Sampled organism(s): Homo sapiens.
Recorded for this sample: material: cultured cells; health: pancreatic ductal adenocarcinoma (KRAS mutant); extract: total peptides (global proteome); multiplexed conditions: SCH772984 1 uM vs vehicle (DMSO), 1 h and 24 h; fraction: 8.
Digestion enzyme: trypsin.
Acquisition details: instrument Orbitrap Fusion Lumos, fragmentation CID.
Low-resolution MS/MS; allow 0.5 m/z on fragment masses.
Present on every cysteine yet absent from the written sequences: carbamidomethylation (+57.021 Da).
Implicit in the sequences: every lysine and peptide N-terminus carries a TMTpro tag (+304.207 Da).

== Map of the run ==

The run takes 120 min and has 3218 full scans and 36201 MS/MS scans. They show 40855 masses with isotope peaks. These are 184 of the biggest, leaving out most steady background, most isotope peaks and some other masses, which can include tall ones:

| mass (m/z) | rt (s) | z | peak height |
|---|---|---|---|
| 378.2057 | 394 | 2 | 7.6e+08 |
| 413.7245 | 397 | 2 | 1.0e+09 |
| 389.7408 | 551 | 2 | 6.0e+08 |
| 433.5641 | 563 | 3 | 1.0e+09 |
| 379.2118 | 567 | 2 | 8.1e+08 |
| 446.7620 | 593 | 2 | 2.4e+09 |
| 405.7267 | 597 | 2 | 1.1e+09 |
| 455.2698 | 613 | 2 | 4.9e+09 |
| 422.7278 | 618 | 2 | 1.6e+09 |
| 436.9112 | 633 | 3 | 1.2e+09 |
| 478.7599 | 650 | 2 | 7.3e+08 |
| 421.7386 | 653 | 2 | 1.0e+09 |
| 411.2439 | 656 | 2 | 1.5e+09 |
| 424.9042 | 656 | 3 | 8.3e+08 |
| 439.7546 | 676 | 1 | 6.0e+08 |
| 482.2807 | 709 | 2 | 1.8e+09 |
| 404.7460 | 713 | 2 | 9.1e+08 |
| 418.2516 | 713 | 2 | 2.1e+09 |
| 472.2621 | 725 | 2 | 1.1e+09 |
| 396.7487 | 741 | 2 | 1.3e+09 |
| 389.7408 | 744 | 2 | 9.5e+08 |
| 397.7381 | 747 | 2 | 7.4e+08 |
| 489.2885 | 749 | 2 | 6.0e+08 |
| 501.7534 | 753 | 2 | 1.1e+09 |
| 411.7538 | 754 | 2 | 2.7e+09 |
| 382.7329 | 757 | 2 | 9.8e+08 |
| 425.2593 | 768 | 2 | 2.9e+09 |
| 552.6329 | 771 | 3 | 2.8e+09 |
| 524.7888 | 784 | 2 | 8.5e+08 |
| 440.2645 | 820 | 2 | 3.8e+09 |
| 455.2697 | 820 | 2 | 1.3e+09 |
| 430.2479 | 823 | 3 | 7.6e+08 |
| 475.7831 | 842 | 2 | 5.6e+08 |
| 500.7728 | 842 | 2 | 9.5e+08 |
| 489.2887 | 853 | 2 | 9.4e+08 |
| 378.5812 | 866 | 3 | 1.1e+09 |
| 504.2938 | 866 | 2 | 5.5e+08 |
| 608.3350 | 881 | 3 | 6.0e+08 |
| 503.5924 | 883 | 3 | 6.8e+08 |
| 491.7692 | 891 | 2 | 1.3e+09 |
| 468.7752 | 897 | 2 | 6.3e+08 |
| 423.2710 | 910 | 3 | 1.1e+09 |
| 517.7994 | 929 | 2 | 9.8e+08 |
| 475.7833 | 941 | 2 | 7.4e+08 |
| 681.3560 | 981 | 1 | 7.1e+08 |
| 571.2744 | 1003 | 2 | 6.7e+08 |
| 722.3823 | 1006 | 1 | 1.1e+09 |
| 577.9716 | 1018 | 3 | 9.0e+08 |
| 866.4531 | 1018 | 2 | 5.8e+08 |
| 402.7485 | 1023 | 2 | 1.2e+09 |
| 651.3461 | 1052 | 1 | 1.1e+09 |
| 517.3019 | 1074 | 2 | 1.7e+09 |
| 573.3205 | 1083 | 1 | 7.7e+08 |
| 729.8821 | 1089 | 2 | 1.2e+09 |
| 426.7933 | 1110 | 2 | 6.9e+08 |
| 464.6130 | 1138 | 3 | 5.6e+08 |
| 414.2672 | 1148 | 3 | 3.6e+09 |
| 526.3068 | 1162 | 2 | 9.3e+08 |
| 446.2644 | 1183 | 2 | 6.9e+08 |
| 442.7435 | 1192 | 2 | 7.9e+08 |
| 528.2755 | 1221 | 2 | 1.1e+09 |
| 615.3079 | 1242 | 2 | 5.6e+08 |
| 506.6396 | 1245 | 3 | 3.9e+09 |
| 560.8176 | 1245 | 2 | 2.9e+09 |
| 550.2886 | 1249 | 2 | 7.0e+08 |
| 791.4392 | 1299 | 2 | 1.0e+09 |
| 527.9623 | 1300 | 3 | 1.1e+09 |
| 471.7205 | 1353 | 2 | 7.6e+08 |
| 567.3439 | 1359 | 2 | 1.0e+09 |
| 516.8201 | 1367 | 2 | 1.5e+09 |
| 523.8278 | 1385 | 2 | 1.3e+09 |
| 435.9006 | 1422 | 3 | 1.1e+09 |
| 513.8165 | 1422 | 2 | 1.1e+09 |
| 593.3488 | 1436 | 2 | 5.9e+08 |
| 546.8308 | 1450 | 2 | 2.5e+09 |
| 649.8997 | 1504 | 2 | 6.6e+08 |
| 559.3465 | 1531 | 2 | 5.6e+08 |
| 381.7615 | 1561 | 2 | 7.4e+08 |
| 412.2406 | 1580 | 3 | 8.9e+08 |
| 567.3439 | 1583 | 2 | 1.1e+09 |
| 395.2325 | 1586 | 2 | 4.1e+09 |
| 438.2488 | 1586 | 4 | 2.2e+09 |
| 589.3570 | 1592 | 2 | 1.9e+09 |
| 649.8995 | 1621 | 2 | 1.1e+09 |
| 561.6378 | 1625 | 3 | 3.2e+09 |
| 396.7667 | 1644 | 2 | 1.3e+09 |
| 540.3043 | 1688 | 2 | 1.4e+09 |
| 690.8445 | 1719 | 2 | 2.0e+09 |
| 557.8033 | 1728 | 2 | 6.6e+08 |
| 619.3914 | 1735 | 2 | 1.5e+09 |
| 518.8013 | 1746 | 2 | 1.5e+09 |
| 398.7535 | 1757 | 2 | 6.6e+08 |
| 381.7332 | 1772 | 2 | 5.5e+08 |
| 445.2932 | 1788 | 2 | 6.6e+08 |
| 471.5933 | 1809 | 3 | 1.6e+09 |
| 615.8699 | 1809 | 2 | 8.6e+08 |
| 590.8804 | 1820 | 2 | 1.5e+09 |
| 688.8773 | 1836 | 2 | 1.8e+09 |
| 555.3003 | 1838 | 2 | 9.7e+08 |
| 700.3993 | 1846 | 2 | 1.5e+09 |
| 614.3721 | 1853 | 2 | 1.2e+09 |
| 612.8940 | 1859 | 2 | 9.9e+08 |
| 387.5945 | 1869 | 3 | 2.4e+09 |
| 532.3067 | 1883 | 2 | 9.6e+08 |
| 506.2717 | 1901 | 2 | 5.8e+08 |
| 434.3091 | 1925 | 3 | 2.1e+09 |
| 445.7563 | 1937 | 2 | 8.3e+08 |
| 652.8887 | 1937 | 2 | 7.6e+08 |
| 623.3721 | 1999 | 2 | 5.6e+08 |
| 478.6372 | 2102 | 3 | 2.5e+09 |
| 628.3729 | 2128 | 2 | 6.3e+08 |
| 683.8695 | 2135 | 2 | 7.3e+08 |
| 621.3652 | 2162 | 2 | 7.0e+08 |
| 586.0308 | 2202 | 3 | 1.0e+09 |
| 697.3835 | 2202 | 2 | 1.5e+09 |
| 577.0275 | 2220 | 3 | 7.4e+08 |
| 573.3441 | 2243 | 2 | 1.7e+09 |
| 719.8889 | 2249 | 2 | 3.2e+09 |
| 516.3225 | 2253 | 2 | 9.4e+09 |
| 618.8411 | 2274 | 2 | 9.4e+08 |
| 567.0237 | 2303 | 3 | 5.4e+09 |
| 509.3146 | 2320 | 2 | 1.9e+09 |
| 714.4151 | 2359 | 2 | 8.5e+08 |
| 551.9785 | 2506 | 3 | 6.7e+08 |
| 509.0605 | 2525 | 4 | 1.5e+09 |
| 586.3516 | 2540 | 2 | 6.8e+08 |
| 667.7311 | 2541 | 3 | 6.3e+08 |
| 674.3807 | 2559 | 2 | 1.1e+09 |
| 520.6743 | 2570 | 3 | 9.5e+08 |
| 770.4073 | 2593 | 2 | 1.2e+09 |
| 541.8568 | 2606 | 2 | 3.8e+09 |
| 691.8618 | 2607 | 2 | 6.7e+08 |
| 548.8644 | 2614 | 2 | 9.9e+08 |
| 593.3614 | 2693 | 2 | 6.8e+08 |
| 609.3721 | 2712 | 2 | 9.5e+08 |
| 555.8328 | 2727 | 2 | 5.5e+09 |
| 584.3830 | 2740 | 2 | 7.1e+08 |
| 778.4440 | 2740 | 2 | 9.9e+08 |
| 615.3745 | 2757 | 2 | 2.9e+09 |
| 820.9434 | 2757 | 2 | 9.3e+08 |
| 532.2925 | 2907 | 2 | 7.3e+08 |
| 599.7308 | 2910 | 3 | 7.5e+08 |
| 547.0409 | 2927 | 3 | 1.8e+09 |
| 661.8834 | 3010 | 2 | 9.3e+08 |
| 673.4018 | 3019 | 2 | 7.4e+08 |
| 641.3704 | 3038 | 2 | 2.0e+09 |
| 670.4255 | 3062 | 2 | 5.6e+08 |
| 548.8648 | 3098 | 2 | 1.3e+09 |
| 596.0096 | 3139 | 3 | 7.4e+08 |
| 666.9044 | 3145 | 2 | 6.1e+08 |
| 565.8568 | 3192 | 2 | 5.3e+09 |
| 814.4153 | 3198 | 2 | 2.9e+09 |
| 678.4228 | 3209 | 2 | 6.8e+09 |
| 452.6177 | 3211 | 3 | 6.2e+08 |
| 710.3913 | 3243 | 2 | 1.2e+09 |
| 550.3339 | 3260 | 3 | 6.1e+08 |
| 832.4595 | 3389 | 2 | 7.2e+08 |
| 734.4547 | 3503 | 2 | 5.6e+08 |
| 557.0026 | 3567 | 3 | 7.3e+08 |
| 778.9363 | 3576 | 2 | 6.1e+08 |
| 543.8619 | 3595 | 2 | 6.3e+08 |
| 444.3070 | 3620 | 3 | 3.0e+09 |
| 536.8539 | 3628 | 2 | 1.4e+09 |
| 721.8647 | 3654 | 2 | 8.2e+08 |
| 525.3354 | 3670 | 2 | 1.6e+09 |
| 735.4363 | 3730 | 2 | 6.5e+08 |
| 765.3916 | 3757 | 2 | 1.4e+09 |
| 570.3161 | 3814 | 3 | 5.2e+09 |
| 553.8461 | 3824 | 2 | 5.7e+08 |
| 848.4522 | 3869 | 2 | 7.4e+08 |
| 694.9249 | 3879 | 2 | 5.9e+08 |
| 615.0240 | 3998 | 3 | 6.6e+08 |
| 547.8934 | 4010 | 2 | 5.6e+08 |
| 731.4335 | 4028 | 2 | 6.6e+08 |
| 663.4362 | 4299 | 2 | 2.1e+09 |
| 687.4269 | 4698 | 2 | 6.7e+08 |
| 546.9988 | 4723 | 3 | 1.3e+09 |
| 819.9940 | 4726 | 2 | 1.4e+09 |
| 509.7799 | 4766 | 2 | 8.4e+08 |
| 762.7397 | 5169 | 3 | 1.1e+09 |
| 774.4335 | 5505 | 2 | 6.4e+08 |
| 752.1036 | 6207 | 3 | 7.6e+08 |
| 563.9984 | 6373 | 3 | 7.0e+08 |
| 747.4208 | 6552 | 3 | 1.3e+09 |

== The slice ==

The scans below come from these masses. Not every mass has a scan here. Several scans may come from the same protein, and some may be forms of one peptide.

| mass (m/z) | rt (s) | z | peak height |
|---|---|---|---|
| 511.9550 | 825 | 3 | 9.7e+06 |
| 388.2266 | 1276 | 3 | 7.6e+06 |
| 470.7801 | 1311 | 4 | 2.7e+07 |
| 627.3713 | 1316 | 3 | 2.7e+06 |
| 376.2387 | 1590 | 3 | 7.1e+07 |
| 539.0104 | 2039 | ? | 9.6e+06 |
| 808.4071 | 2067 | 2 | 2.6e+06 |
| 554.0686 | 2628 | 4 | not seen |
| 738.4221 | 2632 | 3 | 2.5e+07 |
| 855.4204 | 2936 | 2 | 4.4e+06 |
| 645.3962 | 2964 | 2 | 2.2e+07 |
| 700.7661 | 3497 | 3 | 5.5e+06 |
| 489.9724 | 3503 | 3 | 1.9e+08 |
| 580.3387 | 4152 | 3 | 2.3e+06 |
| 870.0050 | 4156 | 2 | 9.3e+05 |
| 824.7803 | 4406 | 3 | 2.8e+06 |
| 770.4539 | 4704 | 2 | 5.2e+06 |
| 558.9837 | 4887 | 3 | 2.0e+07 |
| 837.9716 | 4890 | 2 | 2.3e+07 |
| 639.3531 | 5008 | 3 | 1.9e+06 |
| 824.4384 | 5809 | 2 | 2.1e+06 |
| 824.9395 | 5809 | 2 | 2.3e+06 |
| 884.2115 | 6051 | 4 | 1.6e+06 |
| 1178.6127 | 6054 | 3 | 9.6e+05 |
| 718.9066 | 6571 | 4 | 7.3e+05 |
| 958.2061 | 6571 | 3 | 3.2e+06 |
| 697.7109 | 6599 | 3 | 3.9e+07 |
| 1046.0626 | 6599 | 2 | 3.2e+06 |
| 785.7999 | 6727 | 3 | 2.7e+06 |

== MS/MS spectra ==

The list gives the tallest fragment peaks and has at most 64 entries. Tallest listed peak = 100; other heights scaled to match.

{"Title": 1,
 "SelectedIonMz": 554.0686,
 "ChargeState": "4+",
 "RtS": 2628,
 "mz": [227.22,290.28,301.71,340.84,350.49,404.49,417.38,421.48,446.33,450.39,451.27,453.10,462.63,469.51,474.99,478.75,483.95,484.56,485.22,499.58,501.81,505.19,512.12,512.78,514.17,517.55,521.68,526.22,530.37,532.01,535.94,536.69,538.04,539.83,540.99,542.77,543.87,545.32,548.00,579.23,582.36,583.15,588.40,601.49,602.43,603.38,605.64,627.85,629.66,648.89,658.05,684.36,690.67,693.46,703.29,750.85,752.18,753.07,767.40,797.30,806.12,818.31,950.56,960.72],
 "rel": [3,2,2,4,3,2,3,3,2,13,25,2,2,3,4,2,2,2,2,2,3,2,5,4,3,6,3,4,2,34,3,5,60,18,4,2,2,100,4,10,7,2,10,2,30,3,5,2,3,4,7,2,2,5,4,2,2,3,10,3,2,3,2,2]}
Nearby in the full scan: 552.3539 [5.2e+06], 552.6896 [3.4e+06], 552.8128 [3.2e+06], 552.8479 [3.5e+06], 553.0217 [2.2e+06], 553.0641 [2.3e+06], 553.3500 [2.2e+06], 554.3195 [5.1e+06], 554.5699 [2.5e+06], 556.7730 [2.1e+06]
Hits: {"LLAPEAGSHPQQTQK": "99%"}
Protein: Torsin-1A-interacting protein 2 (TOR1AIP2, Q8NFQ8)
Labelled peaks: 538.04 y12^3, 532.01 y12-H2O^3, 602.43 b3, 451.27 y1, 450.39 b6^2, 767.40 b12^2, 579.23 y2, 658.05 y9^2, 693.46 y10^2, 603.38 b3+i

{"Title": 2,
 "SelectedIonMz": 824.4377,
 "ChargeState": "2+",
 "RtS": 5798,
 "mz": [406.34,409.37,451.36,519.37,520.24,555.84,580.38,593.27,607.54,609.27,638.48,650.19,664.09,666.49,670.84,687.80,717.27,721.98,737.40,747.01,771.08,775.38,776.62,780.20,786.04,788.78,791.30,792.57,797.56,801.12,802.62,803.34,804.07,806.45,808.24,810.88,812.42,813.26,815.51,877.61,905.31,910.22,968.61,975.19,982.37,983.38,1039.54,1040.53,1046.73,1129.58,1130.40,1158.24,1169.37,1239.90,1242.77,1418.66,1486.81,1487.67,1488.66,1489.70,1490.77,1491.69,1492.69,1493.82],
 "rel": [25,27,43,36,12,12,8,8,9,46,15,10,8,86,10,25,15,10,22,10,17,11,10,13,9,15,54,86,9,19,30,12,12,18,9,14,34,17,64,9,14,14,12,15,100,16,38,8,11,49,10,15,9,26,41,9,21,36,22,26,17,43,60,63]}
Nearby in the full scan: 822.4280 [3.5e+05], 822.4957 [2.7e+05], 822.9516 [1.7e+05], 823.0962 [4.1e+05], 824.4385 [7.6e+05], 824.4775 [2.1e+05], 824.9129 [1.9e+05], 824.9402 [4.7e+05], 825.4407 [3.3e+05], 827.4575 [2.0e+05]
Hits: {"TLFPFEAEAYR": "99%"}
Protein: Serine/threonine-protein kinase ATR (ATR, Q13535)
Labelled peaks: 982.37 y8, 666.49 b3, 815.51 precursor-H2O^2, 1129.58 y9, 609.27 y5, 1242.77 y10, 1039.54 b6, 519.37 b2, 409.37 y3, 1239.90 b8, 406.34 b1, 983.38 y8+i, 638.48 a3, 520.24 b2+i, 1130.40 y9+i, 1040.53 b6+i

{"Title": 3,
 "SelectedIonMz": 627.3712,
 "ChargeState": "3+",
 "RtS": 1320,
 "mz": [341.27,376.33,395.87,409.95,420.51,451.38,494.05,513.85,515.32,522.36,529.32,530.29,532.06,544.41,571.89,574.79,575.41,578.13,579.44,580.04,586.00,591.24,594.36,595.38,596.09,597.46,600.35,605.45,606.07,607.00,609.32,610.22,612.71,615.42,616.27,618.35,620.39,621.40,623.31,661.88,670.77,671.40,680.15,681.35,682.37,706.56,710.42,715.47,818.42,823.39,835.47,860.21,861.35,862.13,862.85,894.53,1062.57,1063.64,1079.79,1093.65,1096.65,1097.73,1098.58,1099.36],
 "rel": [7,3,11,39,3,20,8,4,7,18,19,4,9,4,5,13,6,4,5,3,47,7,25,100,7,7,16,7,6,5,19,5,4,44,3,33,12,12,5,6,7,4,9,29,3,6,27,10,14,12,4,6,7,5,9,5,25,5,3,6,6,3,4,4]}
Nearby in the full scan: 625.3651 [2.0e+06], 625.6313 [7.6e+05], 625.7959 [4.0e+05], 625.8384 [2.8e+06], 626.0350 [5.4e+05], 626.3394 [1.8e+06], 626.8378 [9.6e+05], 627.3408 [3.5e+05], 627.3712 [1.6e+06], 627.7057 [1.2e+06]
Hits: {"APAHHPAAISTAK": "99%"}
Protein: RRP12-like protein (RRP12, Q5JTH9)
Labelled peaks: 586.00 b9^2, 409.95 b5^2, 681.35 b4, 710.42 y4, 1062.57 y8, 451.38 y1, 529.32 b8^2, 522.36 y2, 600.35 y9^2, 818.42 b5, 620.39 b10-H2O^2, 823.39 y5, 715.47 b12^2, 532.06 y8^2, 680.15 b11^2, 494.05 b7^2, 605.45 y3-H2O, 1063.64 y8+i, 894.53 y6, 623.31 y3, 544.41 b3, 376.33 b1, 682.37 b4+i

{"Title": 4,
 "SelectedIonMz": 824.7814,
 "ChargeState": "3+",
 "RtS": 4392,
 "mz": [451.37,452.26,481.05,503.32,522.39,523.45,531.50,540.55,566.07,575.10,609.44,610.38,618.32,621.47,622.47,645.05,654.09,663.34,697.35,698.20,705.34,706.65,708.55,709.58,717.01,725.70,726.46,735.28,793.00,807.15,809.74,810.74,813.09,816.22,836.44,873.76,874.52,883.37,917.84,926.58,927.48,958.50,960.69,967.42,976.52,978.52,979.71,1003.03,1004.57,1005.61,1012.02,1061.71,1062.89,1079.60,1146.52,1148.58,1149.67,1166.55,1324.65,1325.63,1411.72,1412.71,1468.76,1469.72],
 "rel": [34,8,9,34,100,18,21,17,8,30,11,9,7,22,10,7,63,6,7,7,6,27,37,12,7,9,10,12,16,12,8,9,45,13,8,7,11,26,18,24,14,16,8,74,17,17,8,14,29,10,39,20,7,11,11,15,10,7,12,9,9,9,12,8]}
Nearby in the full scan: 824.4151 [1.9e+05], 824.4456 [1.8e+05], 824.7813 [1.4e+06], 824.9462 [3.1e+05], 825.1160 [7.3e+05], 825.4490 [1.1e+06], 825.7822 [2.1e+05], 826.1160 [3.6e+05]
Hits: {"MADIGSVTSSASGPAQSVAK": "99%"}
Protein: RRP12-like protein (RRP12, Q5JTH9)
Labelled peaks: 522.39 y2, 654.09 y11^2, 708.55 y4, 451.37 y1, 575.10 y9^2, 1004.57 y7, 706.65 b12^2, 621.47 y3, 531.50 y8^2, 1061.71 y8, 523.45 y2+i, 978.52 b7, 1148.58 b9-H2O or y9, 1324.65 b11, 1468.76 b13, 709.58 y4+i, 1079.60 b8, 1005.61 y7+i, 622.47 y3+i, 1325.63 b11+i, 1411.72 b12, 1412.71 b12+i, 452.26 y1+i, 1469.72 b13+i, 979.71 b7+i, 836.44 y5, 1062.89 y8+i, 618.32 b10-H2O^2, 645.05 y11-H2O^2, 1166.55 b9

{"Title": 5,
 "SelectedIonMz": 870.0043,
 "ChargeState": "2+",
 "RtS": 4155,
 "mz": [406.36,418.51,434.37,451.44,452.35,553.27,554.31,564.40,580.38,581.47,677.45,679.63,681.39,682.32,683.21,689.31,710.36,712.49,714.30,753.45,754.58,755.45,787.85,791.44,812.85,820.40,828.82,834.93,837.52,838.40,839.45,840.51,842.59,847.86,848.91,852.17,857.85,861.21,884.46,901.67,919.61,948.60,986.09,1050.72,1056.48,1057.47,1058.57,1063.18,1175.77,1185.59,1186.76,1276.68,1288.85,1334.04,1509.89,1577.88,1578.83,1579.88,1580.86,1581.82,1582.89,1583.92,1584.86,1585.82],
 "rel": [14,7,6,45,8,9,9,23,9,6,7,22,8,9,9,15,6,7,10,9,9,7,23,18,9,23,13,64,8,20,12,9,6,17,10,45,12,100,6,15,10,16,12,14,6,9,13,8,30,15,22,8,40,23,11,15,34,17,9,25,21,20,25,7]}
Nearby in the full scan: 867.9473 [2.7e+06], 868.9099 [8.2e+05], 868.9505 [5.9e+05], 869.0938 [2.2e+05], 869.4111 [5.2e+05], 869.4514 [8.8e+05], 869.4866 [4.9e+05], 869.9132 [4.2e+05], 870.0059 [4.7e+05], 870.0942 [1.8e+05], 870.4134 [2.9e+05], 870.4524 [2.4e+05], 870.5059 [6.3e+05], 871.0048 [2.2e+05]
Hits: {"TGPEMQNILK": "99%"}
Protein: Multiple inositol polyphosphate phosphatase 1 (MINPP1, Q9UNW1)
Labelled peaks: 861.21 precursor-H2O^2, 451.44 y1, 1288.85 b9, 1175.77 b8, 1334.04 y9, 564.40 y2, 820.40 b5, 791.44 y4, 948.60 b6, 689.31 b4, 1050.72 y6, 406.36 b1, 919.61 y5, 1276.68 y8, 452.35 y1+i, 677.45 y3, 434.37 y1-NH3

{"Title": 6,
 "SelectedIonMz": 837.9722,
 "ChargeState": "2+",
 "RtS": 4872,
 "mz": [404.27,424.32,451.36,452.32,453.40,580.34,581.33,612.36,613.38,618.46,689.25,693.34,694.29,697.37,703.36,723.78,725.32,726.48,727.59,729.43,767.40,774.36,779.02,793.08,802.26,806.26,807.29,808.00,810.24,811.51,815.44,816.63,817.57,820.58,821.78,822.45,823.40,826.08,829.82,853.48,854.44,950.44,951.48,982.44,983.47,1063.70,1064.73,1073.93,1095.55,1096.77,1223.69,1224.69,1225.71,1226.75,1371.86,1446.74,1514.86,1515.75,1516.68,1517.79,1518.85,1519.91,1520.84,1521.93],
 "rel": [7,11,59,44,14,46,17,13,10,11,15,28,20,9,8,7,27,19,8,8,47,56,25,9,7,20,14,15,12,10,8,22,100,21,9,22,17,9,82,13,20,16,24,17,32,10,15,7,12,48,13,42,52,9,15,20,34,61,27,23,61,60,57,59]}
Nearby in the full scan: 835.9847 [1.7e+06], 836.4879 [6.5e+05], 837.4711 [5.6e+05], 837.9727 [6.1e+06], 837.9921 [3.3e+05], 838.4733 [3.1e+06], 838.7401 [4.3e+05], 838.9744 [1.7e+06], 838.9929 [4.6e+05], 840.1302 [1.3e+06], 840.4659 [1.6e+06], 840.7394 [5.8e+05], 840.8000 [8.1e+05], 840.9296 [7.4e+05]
Hits: {"FCIQEIEK": "99%"}
Protein: RRP12-like protein (RRP12, Q5JTH9)
Labelled peaks: 829.82 precursor-NH3^2, 451.36 y1, 580.34 y2, 1224.69 b7, 693.34 y3, 725.32 b3, 822.45 y4, 581.33 y2+i, 982.44 b5, 950.44 y5, 1223.69 y7, 853.48 b4, 612.36 b2, 1095.55 b6, 424.32 a1, 1063.70 y6, 697.37 a3

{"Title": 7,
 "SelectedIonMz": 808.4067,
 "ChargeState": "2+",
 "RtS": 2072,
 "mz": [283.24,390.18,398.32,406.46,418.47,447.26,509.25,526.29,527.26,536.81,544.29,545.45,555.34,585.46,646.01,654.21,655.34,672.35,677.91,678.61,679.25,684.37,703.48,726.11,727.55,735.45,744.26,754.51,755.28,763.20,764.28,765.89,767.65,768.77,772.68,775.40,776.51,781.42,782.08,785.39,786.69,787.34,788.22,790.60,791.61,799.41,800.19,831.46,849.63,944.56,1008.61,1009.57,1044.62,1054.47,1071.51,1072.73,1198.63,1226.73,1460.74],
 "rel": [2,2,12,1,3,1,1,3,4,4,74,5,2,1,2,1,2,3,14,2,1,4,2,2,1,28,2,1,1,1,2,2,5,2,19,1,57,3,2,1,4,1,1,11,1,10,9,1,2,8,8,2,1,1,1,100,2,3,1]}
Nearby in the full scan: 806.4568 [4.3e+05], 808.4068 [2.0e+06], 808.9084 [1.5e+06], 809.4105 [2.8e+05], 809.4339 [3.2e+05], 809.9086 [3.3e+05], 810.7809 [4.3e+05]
Hits: {"IHEM[Oxidation]LQPGQDQ": "99%"}
Protein: Apolipoprotein L2 (APOL2, Q9BQE5)
Labelled peaks: 1072.73 b6, 544.29 y5, 735.45 b10^2, 677.91 b9^2, 799.41 precursor-H2O^2, 944.56 b5, 545.45 y5+i, 527.26 y5-NH3, 536.81 b6^2, 684.37 b3, 672.35 y6, 526.29 y5-H2O, 1226.73 b8, 418.47 b1, 390.18 y3, 447.26 y4

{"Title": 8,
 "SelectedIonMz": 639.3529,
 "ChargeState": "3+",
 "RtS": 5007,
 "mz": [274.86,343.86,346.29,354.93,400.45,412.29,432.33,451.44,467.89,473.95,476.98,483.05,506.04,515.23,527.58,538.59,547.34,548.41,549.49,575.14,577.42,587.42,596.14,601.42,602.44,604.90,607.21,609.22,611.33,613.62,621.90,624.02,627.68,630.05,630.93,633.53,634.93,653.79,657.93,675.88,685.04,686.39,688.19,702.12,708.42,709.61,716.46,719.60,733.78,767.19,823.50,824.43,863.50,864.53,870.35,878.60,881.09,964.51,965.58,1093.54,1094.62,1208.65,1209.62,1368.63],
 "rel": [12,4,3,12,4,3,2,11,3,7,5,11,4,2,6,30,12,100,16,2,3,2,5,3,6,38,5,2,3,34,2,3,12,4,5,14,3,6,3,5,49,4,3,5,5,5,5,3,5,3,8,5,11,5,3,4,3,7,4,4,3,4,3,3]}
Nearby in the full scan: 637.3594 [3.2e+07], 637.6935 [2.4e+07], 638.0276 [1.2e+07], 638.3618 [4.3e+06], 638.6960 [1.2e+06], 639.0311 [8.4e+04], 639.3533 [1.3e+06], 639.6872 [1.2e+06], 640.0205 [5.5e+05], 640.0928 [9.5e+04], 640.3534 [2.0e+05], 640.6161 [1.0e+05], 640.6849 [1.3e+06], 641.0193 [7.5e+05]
Hits: {"ALINFTEDCPK": "99%"}
Protein: Importin-5 (IPO5, O00410)
Labelled peaks: 548.41 y2, 685.04 b9^2, 604.90 b8^2, 538.59 b7-H2O^2, 549.49 y2+i, 633.53 precursor-H2O^3, 547.34 b7^2, 354.93 y3^2, 274.86 y2^2, 483.05 b6^2, 863.50 b5, 451.44 y1, 823.50 y4, 964.51 b6, 527.58 y6^2, 602.44 b3, 476.98 y5^2, 864.53 b5+i, 716.46 b4, 708.42 y3, 824.43 y4+i, 1208.65 b8, 1093.54 b7, 965.58 b6+i, 1094.62 b7+i, 1209.62 b8+i, 1368.63 b9, 657.93 y8^2, 432.33 b5^2

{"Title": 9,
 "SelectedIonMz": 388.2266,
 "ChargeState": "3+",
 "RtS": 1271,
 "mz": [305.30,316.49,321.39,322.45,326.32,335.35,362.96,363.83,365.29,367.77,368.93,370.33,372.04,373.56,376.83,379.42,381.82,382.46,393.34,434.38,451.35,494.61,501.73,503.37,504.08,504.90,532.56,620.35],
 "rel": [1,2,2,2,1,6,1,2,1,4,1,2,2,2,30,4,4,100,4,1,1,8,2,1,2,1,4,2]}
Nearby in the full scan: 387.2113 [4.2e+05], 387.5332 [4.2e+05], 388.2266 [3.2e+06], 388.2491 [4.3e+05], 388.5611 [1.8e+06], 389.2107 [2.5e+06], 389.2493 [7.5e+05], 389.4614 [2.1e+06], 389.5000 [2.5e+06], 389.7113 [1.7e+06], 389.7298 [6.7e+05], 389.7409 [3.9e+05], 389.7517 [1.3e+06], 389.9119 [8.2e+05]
Hits: {"INHTAFR": "95%"}
Protein: H(+)/Cl(-) exchange transporter 7 (CLCN7, P51798)
Labelled peaks: 382.46 precursor-H2O^3, 376.83 b4-H2O^2, 494.61 y4, 335.35 b3^2, 532.56 b2, 393.34 y3, 373.56 y6^2

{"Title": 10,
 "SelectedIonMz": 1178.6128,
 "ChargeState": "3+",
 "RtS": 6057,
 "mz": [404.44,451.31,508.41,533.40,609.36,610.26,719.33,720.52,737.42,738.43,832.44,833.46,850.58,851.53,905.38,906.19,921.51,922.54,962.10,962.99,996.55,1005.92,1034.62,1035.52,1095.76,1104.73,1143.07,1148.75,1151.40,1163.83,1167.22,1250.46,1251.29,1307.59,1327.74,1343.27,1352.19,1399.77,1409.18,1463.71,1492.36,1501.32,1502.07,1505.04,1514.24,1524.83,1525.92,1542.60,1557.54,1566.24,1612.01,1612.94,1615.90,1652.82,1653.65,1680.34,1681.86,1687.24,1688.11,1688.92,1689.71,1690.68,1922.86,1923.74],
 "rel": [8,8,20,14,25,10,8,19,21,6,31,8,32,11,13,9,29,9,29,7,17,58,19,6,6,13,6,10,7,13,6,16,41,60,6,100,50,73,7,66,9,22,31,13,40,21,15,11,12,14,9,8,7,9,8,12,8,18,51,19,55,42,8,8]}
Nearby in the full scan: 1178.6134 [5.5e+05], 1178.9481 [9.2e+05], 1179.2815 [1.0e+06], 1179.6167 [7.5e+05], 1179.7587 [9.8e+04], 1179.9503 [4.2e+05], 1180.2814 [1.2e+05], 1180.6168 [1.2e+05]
Hits: {"VEPSDRYPQCLCLSPTYELALQTGK": "99%"}
Protein: ATP-dependent RNA helicase DDX19A (DDX19A, Q9NUU7)
Labelled peaks: 1463.71 b22^2, 1307.59 b19^2, 1005.92 b14^2, 1352.19 y20^2, 1514.24 b23^2, 850.58 y5, 832.44 b5, 921.51 y6, 962.10 b13^2, 609.36 y3, 1501.32 y23^2, 1524.83 y11, 737.42 y4, 508.41 y2, 1034.62 y7, 996.55 b14-H2O^2, 1250.46 b18^2, 1525.92 y11+i, 533.40 b2, 1566.24 y24^2, 1163.83 y8, 905.38 b12^2, 1104.73 b16^2, 851.53 y5+i, 1542.60 b24^2, 610.26 y3+i, 1492.36 y23-H2O^2, 1612.01 y12, 922.54 y6+i, 1612.94 y12+i, 719.33 y4-H2O, 1922.86 b13, 1923.74 b13+i, 451.31 y1, 1151.40 b7, 1409.18 y21^2, 738.43 y4+i, 1035.52 y7+i, 1095.76 b16-H2O^2

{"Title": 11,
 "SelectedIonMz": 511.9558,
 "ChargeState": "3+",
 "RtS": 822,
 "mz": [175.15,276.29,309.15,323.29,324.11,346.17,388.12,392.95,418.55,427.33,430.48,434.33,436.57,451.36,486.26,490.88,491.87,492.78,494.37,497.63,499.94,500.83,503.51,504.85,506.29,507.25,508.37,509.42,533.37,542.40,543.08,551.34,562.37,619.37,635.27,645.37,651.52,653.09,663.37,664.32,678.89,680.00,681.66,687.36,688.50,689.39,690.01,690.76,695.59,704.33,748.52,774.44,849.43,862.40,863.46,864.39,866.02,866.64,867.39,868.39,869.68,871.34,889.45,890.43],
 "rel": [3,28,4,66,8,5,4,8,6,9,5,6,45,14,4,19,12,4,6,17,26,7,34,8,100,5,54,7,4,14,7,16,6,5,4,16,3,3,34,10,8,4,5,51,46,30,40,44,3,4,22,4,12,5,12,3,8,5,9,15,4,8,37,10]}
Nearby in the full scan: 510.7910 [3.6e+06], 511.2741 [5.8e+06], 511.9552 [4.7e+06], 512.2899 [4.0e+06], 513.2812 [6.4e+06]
Hits: {"EQTPEHGK": "99%"}
Protein: Ribosomal L1 domain-containing protein 1 (RSL1D1, O76021)
Labelled peaks: 506.29 precursor-H2O^3, 323.29 y3^2, 508.37 y2, 436.57 y5^2, 889.45 b5, 663.37 b3, 645.37 y3, 451.36 y1, 542.40 b7^2, 664.32 b3+i, 890.43 b5+i, 427.33 y5-H2O^2, 509.42 y2+i, 562.37 b2, 774.44 y4

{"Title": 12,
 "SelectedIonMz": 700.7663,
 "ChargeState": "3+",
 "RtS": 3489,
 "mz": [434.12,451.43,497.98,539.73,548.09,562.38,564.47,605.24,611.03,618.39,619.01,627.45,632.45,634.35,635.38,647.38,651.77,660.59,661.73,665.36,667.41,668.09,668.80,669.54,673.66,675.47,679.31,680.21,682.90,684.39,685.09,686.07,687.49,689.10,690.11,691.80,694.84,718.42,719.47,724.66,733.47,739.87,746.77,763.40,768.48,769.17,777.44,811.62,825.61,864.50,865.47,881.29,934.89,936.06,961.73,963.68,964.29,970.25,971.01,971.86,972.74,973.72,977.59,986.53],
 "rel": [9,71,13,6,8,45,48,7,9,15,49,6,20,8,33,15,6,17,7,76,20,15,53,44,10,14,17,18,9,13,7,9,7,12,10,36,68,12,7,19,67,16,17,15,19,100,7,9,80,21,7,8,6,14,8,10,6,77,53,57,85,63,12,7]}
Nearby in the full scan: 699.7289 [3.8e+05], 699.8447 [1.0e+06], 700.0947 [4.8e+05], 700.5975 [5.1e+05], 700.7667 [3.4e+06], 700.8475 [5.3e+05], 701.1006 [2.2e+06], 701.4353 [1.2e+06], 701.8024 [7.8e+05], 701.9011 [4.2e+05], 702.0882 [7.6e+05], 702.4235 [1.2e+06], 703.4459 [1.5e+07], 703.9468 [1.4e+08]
Hits: {"KEQELTQAIK": "99%"}
Protein: ESF1 homolog (ESF1, Q9H501)
Labelled peaks: 769.17 b8^2, 825.61 b9^2, 451.43 y1, 694.84 precursor-H2O^3, 733.47 b7^2, 619.01 b5^2, 564.47 y2, 562.38 b4^2, 669.54 b6^2, 635.38 y3, 864.50 y5, 724.66 b7-H2O^2, 660.59 b6-H2O^2, 763.40 y4, 497.98 b3^2, 977.59 y6 or b3-NH3, 865.47 y5+i

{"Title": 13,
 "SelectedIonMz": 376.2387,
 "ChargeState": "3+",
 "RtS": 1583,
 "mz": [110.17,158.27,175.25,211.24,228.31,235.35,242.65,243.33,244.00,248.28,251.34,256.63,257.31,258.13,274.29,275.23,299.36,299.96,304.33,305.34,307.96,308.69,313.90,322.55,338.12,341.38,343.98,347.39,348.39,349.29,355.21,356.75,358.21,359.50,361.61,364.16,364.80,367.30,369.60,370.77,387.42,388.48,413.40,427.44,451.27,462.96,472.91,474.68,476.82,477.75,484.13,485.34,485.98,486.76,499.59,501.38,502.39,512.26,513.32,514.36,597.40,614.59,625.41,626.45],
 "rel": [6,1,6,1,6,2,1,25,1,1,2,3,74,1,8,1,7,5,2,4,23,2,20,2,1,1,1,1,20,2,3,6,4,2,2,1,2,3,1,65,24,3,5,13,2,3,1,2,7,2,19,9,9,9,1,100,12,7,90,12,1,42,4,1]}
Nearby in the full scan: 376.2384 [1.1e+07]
Hits: {"AHINLVR": "99%"}
Protein: RRP12-like protein (RRP12, Q5JTH9)
Labelled peaks: 501.38 y4, 513.32 b2, 257.31 b2^2 or y2-NH3, 614.59 y5, 387.42 y3, 307.96 y5^2, 348.39 a1, 313.90 b3^2, 427.44 b5^2, 502.39 y4+i, 514.36 b2+i, 274.29 y2, 476.82 b6^2, 175.25 y1, 110.17 imm H, 388.48 y3+i

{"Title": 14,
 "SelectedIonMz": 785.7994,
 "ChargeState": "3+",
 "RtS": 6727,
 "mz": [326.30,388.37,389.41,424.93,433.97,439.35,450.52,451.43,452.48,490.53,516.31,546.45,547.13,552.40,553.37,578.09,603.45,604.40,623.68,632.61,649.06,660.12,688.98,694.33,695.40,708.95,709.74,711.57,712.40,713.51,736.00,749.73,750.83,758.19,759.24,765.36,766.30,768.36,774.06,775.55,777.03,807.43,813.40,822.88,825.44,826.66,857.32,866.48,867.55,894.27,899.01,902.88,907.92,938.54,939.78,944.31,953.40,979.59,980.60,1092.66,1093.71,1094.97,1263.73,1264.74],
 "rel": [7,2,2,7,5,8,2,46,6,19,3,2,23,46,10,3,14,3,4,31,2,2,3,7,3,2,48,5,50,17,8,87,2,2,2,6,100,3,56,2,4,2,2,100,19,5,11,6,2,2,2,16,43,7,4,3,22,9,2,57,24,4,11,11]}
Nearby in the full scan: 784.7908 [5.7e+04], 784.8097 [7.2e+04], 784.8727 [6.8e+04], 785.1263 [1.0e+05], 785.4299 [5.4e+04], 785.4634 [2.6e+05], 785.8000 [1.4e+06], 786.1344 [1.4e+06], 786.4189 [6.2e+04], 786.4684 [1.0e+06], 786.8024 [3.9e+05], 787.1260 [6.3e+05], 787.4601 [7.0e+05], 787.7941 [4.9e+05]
Hits: {"EFITALIPEVILCTK": "99%"}
Protein: RRP12-like protein (RRP12, Q5JTH9)
Labelled peaks: 822.88 b12^2, 766.30 b11^2, 1092.66 b7, 712.40 y3, 709.74 b10^2, 451.43 y1, 552.40 y2, 632.61 y8^2, 1093.71 b7+i, 547.13 b7^2, 953.40 b14^2 or y14-NH3^2, 825.44 y4, 490.53 b6^2, 713.51 y3+i, 902.88 b13^2, 1263.73 y8, 1264.74 y8+i, 979.59 b6, 938.54 y5, 452.48 y1+i, 866.48 b5, 688.98 y9^2, 660.12 b9^2, 980.60 b6+i, 867.55 b5+i

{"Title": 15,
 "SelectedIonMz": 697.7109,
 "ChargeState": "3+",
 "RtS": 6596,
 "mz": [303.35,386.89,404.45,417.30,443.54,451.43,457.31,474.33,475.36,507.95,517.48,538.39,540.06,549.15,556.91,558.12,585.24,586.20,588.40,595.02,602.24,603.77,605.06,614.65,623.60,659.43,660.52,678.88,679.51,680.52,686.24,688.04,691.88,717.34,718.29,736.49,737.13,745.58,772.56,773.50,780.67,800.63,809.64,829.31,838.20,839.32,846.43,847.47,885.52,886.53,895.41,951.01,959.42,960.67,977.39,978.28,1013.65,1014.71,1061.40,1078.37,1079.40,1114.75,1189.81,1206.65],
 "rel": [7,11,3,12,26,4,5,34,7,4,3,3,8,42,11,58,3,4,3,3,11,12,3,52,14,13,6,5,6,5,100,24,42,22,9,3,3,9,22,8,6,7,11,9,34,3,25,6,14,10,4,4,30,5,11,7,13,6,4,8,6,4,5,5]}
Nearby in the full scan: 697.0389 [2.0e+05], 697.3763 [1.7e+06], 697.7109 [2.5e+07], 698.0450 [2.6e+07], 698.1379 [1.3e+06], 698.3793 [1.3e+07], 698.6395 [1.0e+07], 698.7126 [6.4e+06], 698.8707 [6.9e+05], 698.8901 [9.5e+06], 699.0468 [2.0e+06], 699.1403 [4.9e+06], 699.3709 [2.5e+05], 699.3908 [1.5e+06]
Hits: {"VIAALLQTMEDQGNQR": "99%"}
Protein: Importin-5 (IPO5, O00410)
Labelled peaks: 558.12 b8^2, 614.65 b9-H2O^2, 691.88 precursor-H2O^3, 549.15 b8-H2O^2, 838.20 b13^2, 474.33 y4, 959.42 y8-H2O or b15^2, 443.54 b6^2, 846.43 y7, 688.04 b10^2, 772.56 b5, 717.34 y6, 623.60 b9^2, 885.52 b6, 659.43 b4, 1013.65 b7, 603.77 y10^2, 417.30 y3, 386.89 b5^2, 977.39 y8, 602.24 y5, 809.64 b12^2, 886.53 b6+i, 829.31 y7-NH3, 745.58 b11^2, 718.29 y6+i, 540.06 y9^2, 773.50 b5+i, 1078.37 y9, 475.36 y4+i, 978.28 y8+i, 847.47 y7+i, 1079.40 y9+i, 1014.71 b7+i, 1206.65 y10, 678.88 b10-H2O^2, 457.31 y4-NH3, 1061.40 y9-NH3, 1114.75 b8, 736.49 b11-H2O^2, 585.24 y5-NH3, 588.40 b3, 517.48 b2

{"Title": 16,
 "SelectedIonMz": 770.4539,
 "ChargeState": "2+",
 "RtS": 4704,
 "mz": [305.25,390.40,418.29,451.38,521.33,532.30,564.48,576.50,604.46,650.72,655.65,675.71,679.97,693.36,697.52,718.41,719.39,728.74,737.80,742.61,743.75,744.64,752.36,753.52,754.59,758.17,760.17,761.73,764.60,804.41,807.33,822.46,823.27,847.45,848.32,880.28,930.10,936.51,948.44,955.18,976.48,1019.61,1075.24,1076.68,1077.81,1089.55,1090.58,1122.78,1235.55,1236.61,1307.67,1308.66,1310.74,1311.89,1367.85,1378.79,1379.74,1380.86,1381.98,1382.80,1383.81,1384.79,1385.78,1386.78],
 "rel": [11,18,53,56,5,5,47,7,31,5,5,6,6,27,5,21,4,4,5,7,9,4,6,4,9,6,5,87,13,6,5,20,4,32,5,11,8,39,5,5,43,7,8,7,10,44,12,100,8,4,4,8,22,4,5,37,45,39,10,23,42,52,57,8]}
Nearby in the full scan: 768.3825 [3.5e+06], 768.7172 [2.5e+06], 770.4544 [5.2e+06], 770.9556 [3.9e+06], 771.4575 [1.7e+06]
Hits: {"LWNEELK": "99%"}
Protein: Kinetochore protein NDC80 homolog (NDC80, O14777)
Labelled peaks: 1122.78 y6, 761.73 precursor-H2O^2, 451.38 y1, 418.29 b1, 564.48 y2, 1089.55 b6, 976.48 b5, 936.51 y5, 847.45 b4, 604.46 b2, 693.36 y3, 718.41 b3, 822.46 y4, 390.40 a1, 1090.58 b6+i, 576.50 a2, 804.41 y4-H2O, 848.32 b4+i, 948.44 a5, 719.39 b3+i, 823.27 y4+i

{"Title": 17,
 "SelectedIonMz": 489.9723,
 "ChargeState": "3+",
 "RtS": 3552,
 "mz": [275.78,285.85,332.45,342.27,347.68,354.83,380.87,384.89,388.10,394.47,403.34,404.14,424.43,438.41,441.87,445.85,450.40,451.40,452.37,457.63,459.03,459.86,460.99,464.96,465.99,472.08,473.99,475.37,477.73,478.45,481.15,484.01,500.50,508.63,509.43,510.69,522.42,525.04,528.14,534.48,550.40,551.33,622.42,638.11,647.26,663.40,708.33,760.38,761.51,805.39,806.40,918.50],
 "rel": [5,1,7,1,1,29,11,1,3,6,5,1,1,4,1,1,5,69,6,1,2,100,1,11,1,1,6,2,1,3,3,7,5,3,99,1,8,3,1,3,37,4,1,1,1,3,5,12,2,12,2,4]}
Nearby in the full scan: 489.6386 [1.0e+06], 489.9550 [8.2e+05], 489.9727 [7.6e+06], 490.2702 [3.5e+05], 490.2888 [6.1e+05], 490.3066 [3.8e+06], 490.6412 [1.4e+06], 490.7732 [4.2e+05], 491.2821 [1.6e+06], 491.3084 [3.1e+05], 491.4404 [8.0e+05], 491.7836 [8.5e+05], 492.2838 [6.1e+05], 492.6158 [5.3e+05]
Hits: no confident match

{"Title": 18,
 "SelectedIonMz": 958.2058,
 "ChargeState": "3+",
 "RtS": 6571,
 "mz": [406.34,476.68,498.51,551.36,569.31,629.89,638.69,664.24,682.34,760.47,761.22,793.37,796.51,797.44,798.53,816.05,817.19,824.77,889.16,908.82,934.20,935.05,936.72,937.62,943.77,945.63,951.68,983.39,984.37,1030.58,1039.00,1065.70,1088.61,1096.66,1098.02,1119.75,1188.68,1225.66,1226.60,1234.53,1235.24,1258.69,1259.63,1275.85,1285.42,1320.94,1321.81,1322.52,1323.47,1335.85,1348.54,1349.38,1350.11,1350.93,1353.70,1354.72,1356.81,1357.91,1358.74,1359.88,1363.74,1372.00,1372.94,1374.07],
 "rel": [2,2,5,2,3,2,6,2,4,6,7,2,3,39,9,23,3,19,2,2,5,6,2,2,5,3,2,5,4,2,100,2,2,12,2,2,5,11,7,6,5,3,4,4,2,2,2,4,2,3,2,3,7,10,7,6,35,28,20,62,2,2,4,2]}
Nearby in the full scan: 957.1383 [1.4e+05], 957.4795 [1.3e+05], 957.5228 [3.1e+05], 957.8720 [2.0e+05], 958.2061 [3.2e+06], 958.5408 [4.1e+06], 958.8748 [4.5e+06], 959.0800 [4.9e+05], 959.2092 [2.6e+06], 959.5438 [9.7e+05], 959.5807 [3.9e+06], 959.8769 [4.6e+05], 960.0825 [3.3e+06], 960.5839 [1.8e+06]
Hits: {"TYLDWLEQPFPGAVPSLRPLLR": "99%"}
Protein: Membrane-bound acylglycerophosphatidylinositol O-acyltransferase MBOAT7 (MBOAT7, Q96N66)
Labelled peaks: 1039.00 y18^2, 797.44 b4, 824.77 y15^2, 1096.66 b6, 1225.66 b7, 798.53 b4+i, 1353.70 b8, 1226.60 b7+i, 760.47 y14^2, 1354.72 b8+i, 983.39 b5, 1275.85 y12, 984.37 b5+i, 682.34 b3, 945.63 y17^2, 569.31 b2, 889.16 y16^2

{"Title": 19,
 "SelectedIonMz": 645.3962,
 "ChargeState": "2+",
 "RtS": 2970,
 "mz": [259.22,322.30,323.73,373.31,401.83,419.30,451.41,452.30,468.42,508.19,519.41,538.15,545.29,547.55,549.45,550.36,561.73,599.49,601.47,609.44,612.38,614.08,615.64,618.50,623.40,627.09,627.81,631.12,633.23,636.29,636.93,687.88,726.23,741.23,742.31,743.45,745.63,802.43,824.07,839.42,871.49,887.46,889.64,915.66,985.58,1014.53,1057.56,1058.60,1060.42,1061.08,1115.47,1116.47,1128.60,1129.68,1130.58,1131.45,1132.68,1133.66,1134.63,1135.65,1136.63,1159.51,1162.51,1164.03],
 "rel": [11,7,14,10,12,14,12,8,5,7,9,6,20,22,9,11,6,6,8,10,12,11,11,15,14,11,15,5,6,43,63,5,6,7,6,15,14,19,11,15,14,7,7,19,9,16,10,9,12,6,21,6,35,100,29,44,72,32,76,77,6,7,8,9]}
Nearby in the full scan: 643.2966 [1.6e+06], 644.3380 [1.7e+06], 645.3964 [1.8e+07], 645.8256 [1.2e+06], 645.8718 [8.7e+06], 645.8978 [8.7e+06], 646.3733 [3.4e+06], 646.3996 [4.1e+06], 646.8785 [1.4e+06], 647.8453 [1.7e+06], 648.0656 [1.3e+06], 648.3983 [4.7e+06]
Hits: {"NQVVGLVTR": "99%"}
Protein: H(+)/Cl(-) exchange transporter 7 (CLCN7, P51798)
Labelled peaks: 636.29 precursor-H2O^2, 1115.47 b8, 545.29 y5, 802.43 b5, 915.66 b6, 1014.53 b7, 743.45 y7, 618.50 a3, 871.49 y8, 419.30 b1, 519.41 a2, 887.46 a6, 1116.47 b8+i

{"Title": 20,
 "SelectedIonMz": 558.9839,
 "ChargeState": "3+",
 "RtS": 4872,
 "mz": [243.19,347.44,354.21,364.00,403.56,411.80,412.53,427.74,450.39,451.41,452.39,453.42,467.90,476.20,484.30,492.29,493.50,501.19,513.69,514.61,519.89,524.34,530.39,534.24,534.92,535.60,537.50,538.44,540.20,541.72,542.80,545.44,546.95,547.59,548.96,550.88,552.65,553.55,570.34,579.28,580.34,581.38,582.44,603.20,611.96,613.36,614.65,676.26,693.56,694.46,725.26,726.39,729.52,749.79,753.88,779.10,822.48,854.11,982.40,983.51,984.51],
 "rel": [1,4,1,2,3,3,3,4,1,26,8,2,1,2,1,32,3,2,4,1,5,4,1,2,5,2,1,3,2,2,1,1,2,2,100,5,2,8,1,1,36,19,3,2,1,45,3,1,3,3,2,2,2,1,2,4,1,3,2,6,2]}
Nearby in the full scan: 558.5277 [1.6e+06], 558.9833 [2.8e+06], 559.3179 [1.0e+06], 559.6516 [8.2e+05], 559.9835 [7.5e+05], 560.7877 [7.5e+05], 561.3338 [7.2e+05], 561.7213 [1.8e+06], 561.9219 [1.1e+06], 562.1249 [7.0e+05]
The same neutral mass as scan 6, at another charge and at about the same time. Recurring here: scan 6's y1, y2 and y3.
Hits: {"FCIQEIEK": "99%"}
Protein: RRP12-like protein (RRP12, Q5JTH9)
Labelled peaks: 580.34 y2, 451.41 y1, 347.44 y3^2, 693.56 y3, 411.80 y4^2

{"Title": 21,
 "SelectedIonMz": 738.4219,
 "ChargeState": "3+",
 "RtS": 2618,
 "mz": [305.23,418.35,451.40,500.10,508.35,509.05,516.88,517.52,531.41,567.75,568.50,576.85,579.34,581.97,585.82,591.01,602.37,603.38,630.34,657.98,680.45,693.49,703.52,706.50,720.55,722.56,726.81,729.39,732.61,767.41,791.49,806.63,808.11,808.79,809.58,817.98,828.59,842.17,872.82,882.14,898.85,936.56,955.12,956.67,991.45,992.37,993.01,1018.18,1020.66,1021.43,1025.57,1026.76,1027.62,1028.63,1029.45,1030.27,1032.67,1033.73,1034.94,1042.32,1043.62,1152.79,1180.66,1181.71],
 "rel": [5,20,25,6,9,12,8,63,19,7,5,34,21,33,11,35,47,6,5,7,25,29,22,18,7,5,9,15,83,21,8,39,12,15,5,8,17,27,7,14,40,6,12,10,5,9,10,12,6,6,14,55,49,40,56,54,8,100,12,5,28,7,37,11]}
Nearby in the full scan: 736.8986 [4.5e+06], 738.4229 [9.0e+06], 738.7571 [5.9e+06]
Same neutral mass as scan 1, in a different charge state and at about the same time. Recurring here: scan 1's b3, b12^2, y1, y2, y9^2 and y10^2.
Hits: {"LLAPEAGSHPQQTQK": "99%"}
Protein: Torsin-1A-interacting protein 2 (TOR1AIP2, Q8NFQ8)
Labelled peaks: 1033.73 y6, 732.61 precursor-H2O^3, 517.52 y6^2, 602.37 b3, 898.85 y14^2, 806.63 y12^2, 1180.66 b9, 591.01 b9^2, 581.97 b9-H2O^2, 693.49 y10^2, 1043.62 b8, 842.17 y13^2, 680.45 y3, 451.40 y1, 703.52 b11^2, 579.34 y2, 767.41 b12^2, 418.35 b1, 531.41 b2, 828.59 b5, 882.14 b14^2, 1025.57 b8-H2O, 585.82 y7^2, 1181.71 b9+i, 956.67 b7, 817.98 b13^2, 791.49 y4-NH3, 657.98 y9^2, 936.56 y5, 603.38 b3+i, 630.34 b10-H2O^2

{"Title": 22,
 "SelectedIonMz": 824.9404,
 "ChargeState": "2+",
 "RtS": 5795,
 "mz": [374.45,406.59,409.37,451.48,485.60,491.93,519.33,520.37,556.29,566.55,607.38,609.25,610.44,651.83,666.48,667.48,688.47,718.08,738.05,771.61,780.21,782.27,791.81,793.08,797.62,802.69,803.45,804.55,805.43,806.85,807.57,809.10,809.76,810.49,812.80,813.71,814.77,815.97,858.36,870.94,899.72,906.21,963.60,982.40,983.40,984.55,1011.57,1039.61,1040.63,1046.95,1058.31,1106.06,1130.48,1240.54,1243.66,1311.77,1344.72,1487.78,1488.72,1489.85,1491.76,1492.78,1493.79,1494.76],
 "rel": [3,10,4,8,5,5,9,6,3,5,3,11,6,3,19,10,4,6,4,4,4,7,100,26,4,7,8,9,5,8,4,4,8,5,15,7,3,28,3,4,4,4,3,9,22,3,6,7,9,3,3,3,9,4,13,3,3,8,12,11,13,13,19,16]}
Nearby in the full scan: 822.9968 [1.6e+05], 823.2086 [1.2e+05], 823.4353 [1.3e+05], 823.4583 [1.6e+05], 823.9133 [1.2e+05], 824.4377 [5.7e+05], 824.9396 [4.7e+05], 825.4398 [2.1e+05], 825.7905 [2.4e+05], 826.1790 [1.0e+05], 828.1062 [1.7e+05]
Hits: {"TLFPFEAEAYR picked at isotope +1": "70%"}
Protein: Serine/threonine-protein kinase ATR (ATR, Q13535), if the peptide is right
Labelled peaks: 666.48 b3, 609.25 y5, 667.48 b3+i, 519.33 b2, 982.40 y8, 1039.61 b6, 610.44 y5+i, 1011.57 a6

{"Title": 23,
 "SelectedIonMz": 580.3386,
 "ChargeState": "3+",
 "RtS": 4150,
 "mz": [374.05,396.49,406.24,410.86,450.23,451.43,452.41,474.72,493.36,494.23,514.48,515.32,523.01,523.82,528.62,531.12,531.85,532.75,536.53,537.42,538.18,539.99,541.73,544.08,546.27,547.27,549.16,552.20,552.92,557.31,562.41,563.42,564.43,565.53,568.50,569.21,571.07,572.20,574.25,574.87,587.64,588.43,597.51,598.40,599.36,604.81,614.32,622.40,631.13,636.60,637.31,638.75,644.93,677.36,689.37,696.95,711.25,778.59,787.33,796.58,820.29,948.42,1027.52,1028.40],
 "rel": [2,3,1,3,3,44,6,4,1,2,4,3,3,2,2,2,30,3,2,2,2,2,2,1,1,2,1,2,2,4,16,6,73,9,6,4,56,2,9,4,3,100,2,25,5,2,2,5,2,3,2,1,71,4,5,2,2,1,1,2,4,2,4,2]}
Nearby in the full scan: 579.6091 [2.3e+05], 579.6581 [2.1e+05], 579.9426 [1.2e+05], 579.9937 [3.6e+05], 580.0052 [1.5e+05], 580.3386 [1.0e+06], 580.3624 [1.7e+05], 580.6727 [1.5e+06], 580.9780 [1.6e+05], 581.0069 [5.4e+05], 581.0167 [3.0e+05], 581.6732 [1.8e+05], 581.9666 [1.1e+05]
The same neutral mass as scan 5, at another charge and at about the same time. Shared peaks include scan 5's b4, b5, y1, y2 and y3.
Hits: {"TGPEMQNILK": "99%"}
Protein: Multiple inositol polyphosphate phosphatase 1 (MINPP1, Q9UNW1)
Labelled peaks: 588.43 b8^2, 564.43 y2, 644.93 b9^2, 451.43 y1, 531.85 b7^2, 565.53 y2+i, 574.25 precursor-H2O^3, 452.41 y1+i, 689.37 b4, 474.72 b6^2, 677.36 y3, 820.29 b5, 410.86 b5^2

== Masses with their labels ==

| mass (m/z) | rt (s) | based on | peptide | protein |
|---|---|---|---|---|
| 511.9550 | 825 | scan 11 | EQTPEHGK | RSL1D1 |
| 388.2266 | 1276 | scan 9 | INHTAFR | CLCN7 |
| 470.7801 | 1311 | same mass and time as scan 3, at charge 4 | APAHHPAAISTAK | RRP12 |
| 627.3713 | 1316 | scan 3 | APAHHPAAISTAK | RRP12 |
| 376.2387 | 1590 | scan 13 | AHINLVR | RRP12 |
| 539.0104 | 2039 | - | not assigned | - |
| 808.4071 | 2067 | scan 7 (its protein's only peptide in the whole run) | IHEM[Oxidation]LQPGQDQ | APOL2 (rests on one peptide) |
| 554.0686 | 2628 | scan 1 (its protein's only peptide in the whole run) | LLAPEAGSHPQQTQK | TOR1AIP2 (rests on one peptide) |
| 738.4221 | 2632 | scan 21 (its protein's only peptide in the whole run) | LLAPEAGSHPQQTQK | TOR1AIP2 (rests on one peptide) |
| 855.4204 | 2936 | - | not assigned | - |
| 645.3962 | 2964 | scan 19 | NQVVGLVTR | CLCN7 |
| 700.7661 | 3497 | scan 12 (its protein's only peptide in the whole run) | KEQELTQAIK | ESF1 (rests on one peptide) |
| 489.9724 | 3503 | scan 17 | not assigned | - |
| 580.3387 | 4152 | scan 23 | TGPEMQNILK | MINPP1 |
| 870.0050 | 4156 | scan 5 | TGPEMQNILK | MINPP1 |
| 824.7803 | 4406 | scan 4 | MADIGSVTSSASGPAQSVAK | RRP12 |
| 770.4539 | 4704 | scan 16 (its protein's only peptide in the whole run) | LWNEELK | NDC80 (rests on one peptide) |
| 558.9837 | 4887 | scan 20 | FCIQEIEK | RRP12 |
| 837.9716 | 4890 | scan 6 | FCIQEIEK | RRP12 |
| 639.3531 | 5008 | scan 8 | ALINFTEDCPK | IPO5 |
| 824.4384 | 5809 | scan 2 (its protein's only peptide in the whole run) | TLFPFEAEAYR | ATR (rests on one peptide) |
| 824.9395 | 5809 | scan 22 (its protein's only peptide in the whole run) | TLFPFEAEAYR picked at isotope +1 (uncertain) | ATR, if the peptide is right (rests on one peptide) |
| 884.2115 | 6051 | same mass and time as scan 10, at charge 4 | VEPSDRYPQCLCLSPTYELALQTGK | DDX19A |
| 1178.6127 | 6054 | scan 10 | VEPSDRYPQCLCLSPTYELALQTGK | DDX19A |
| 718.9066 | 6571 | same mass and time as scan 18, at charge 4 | TYLDWLEQPFPGAVPSLRPLLR | MBOAT7 |
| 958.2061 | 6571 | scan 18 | TYLDWLEQPFPGAVPSLRPLLR | MBOAT7 |
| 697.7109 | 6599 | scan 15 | VIAALLQTMEDQGNQR | IPO5 |
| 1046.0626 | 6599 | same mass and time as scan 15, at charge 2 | VIAALLQTMEDQGNQR | IPO5 |
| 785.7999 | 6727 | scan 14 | EFITALIPEVILCTK | RRP12 |

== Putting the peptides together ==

- Scans 3, 4, 6, 13, 14 and 20: 5 peptides of RRP12-like protein (RRP12, Q5JTH9). These scans cover residues 274-294, 397-403, 451-470 and 853-867 of its 1297 residues.
- Scans 8 and 15: 2 peptides of Importin-5 (IPO5, O00410). These scans cover residues 442-457 and 465-475 of its 1097 residues.
- Scans 9 and 19: 2 peptides of H(+)/Cl(-) exchange transporter 7 (CLCN7, P51798). These scans cover residues 114-120 and 776-784 of its 805 residues.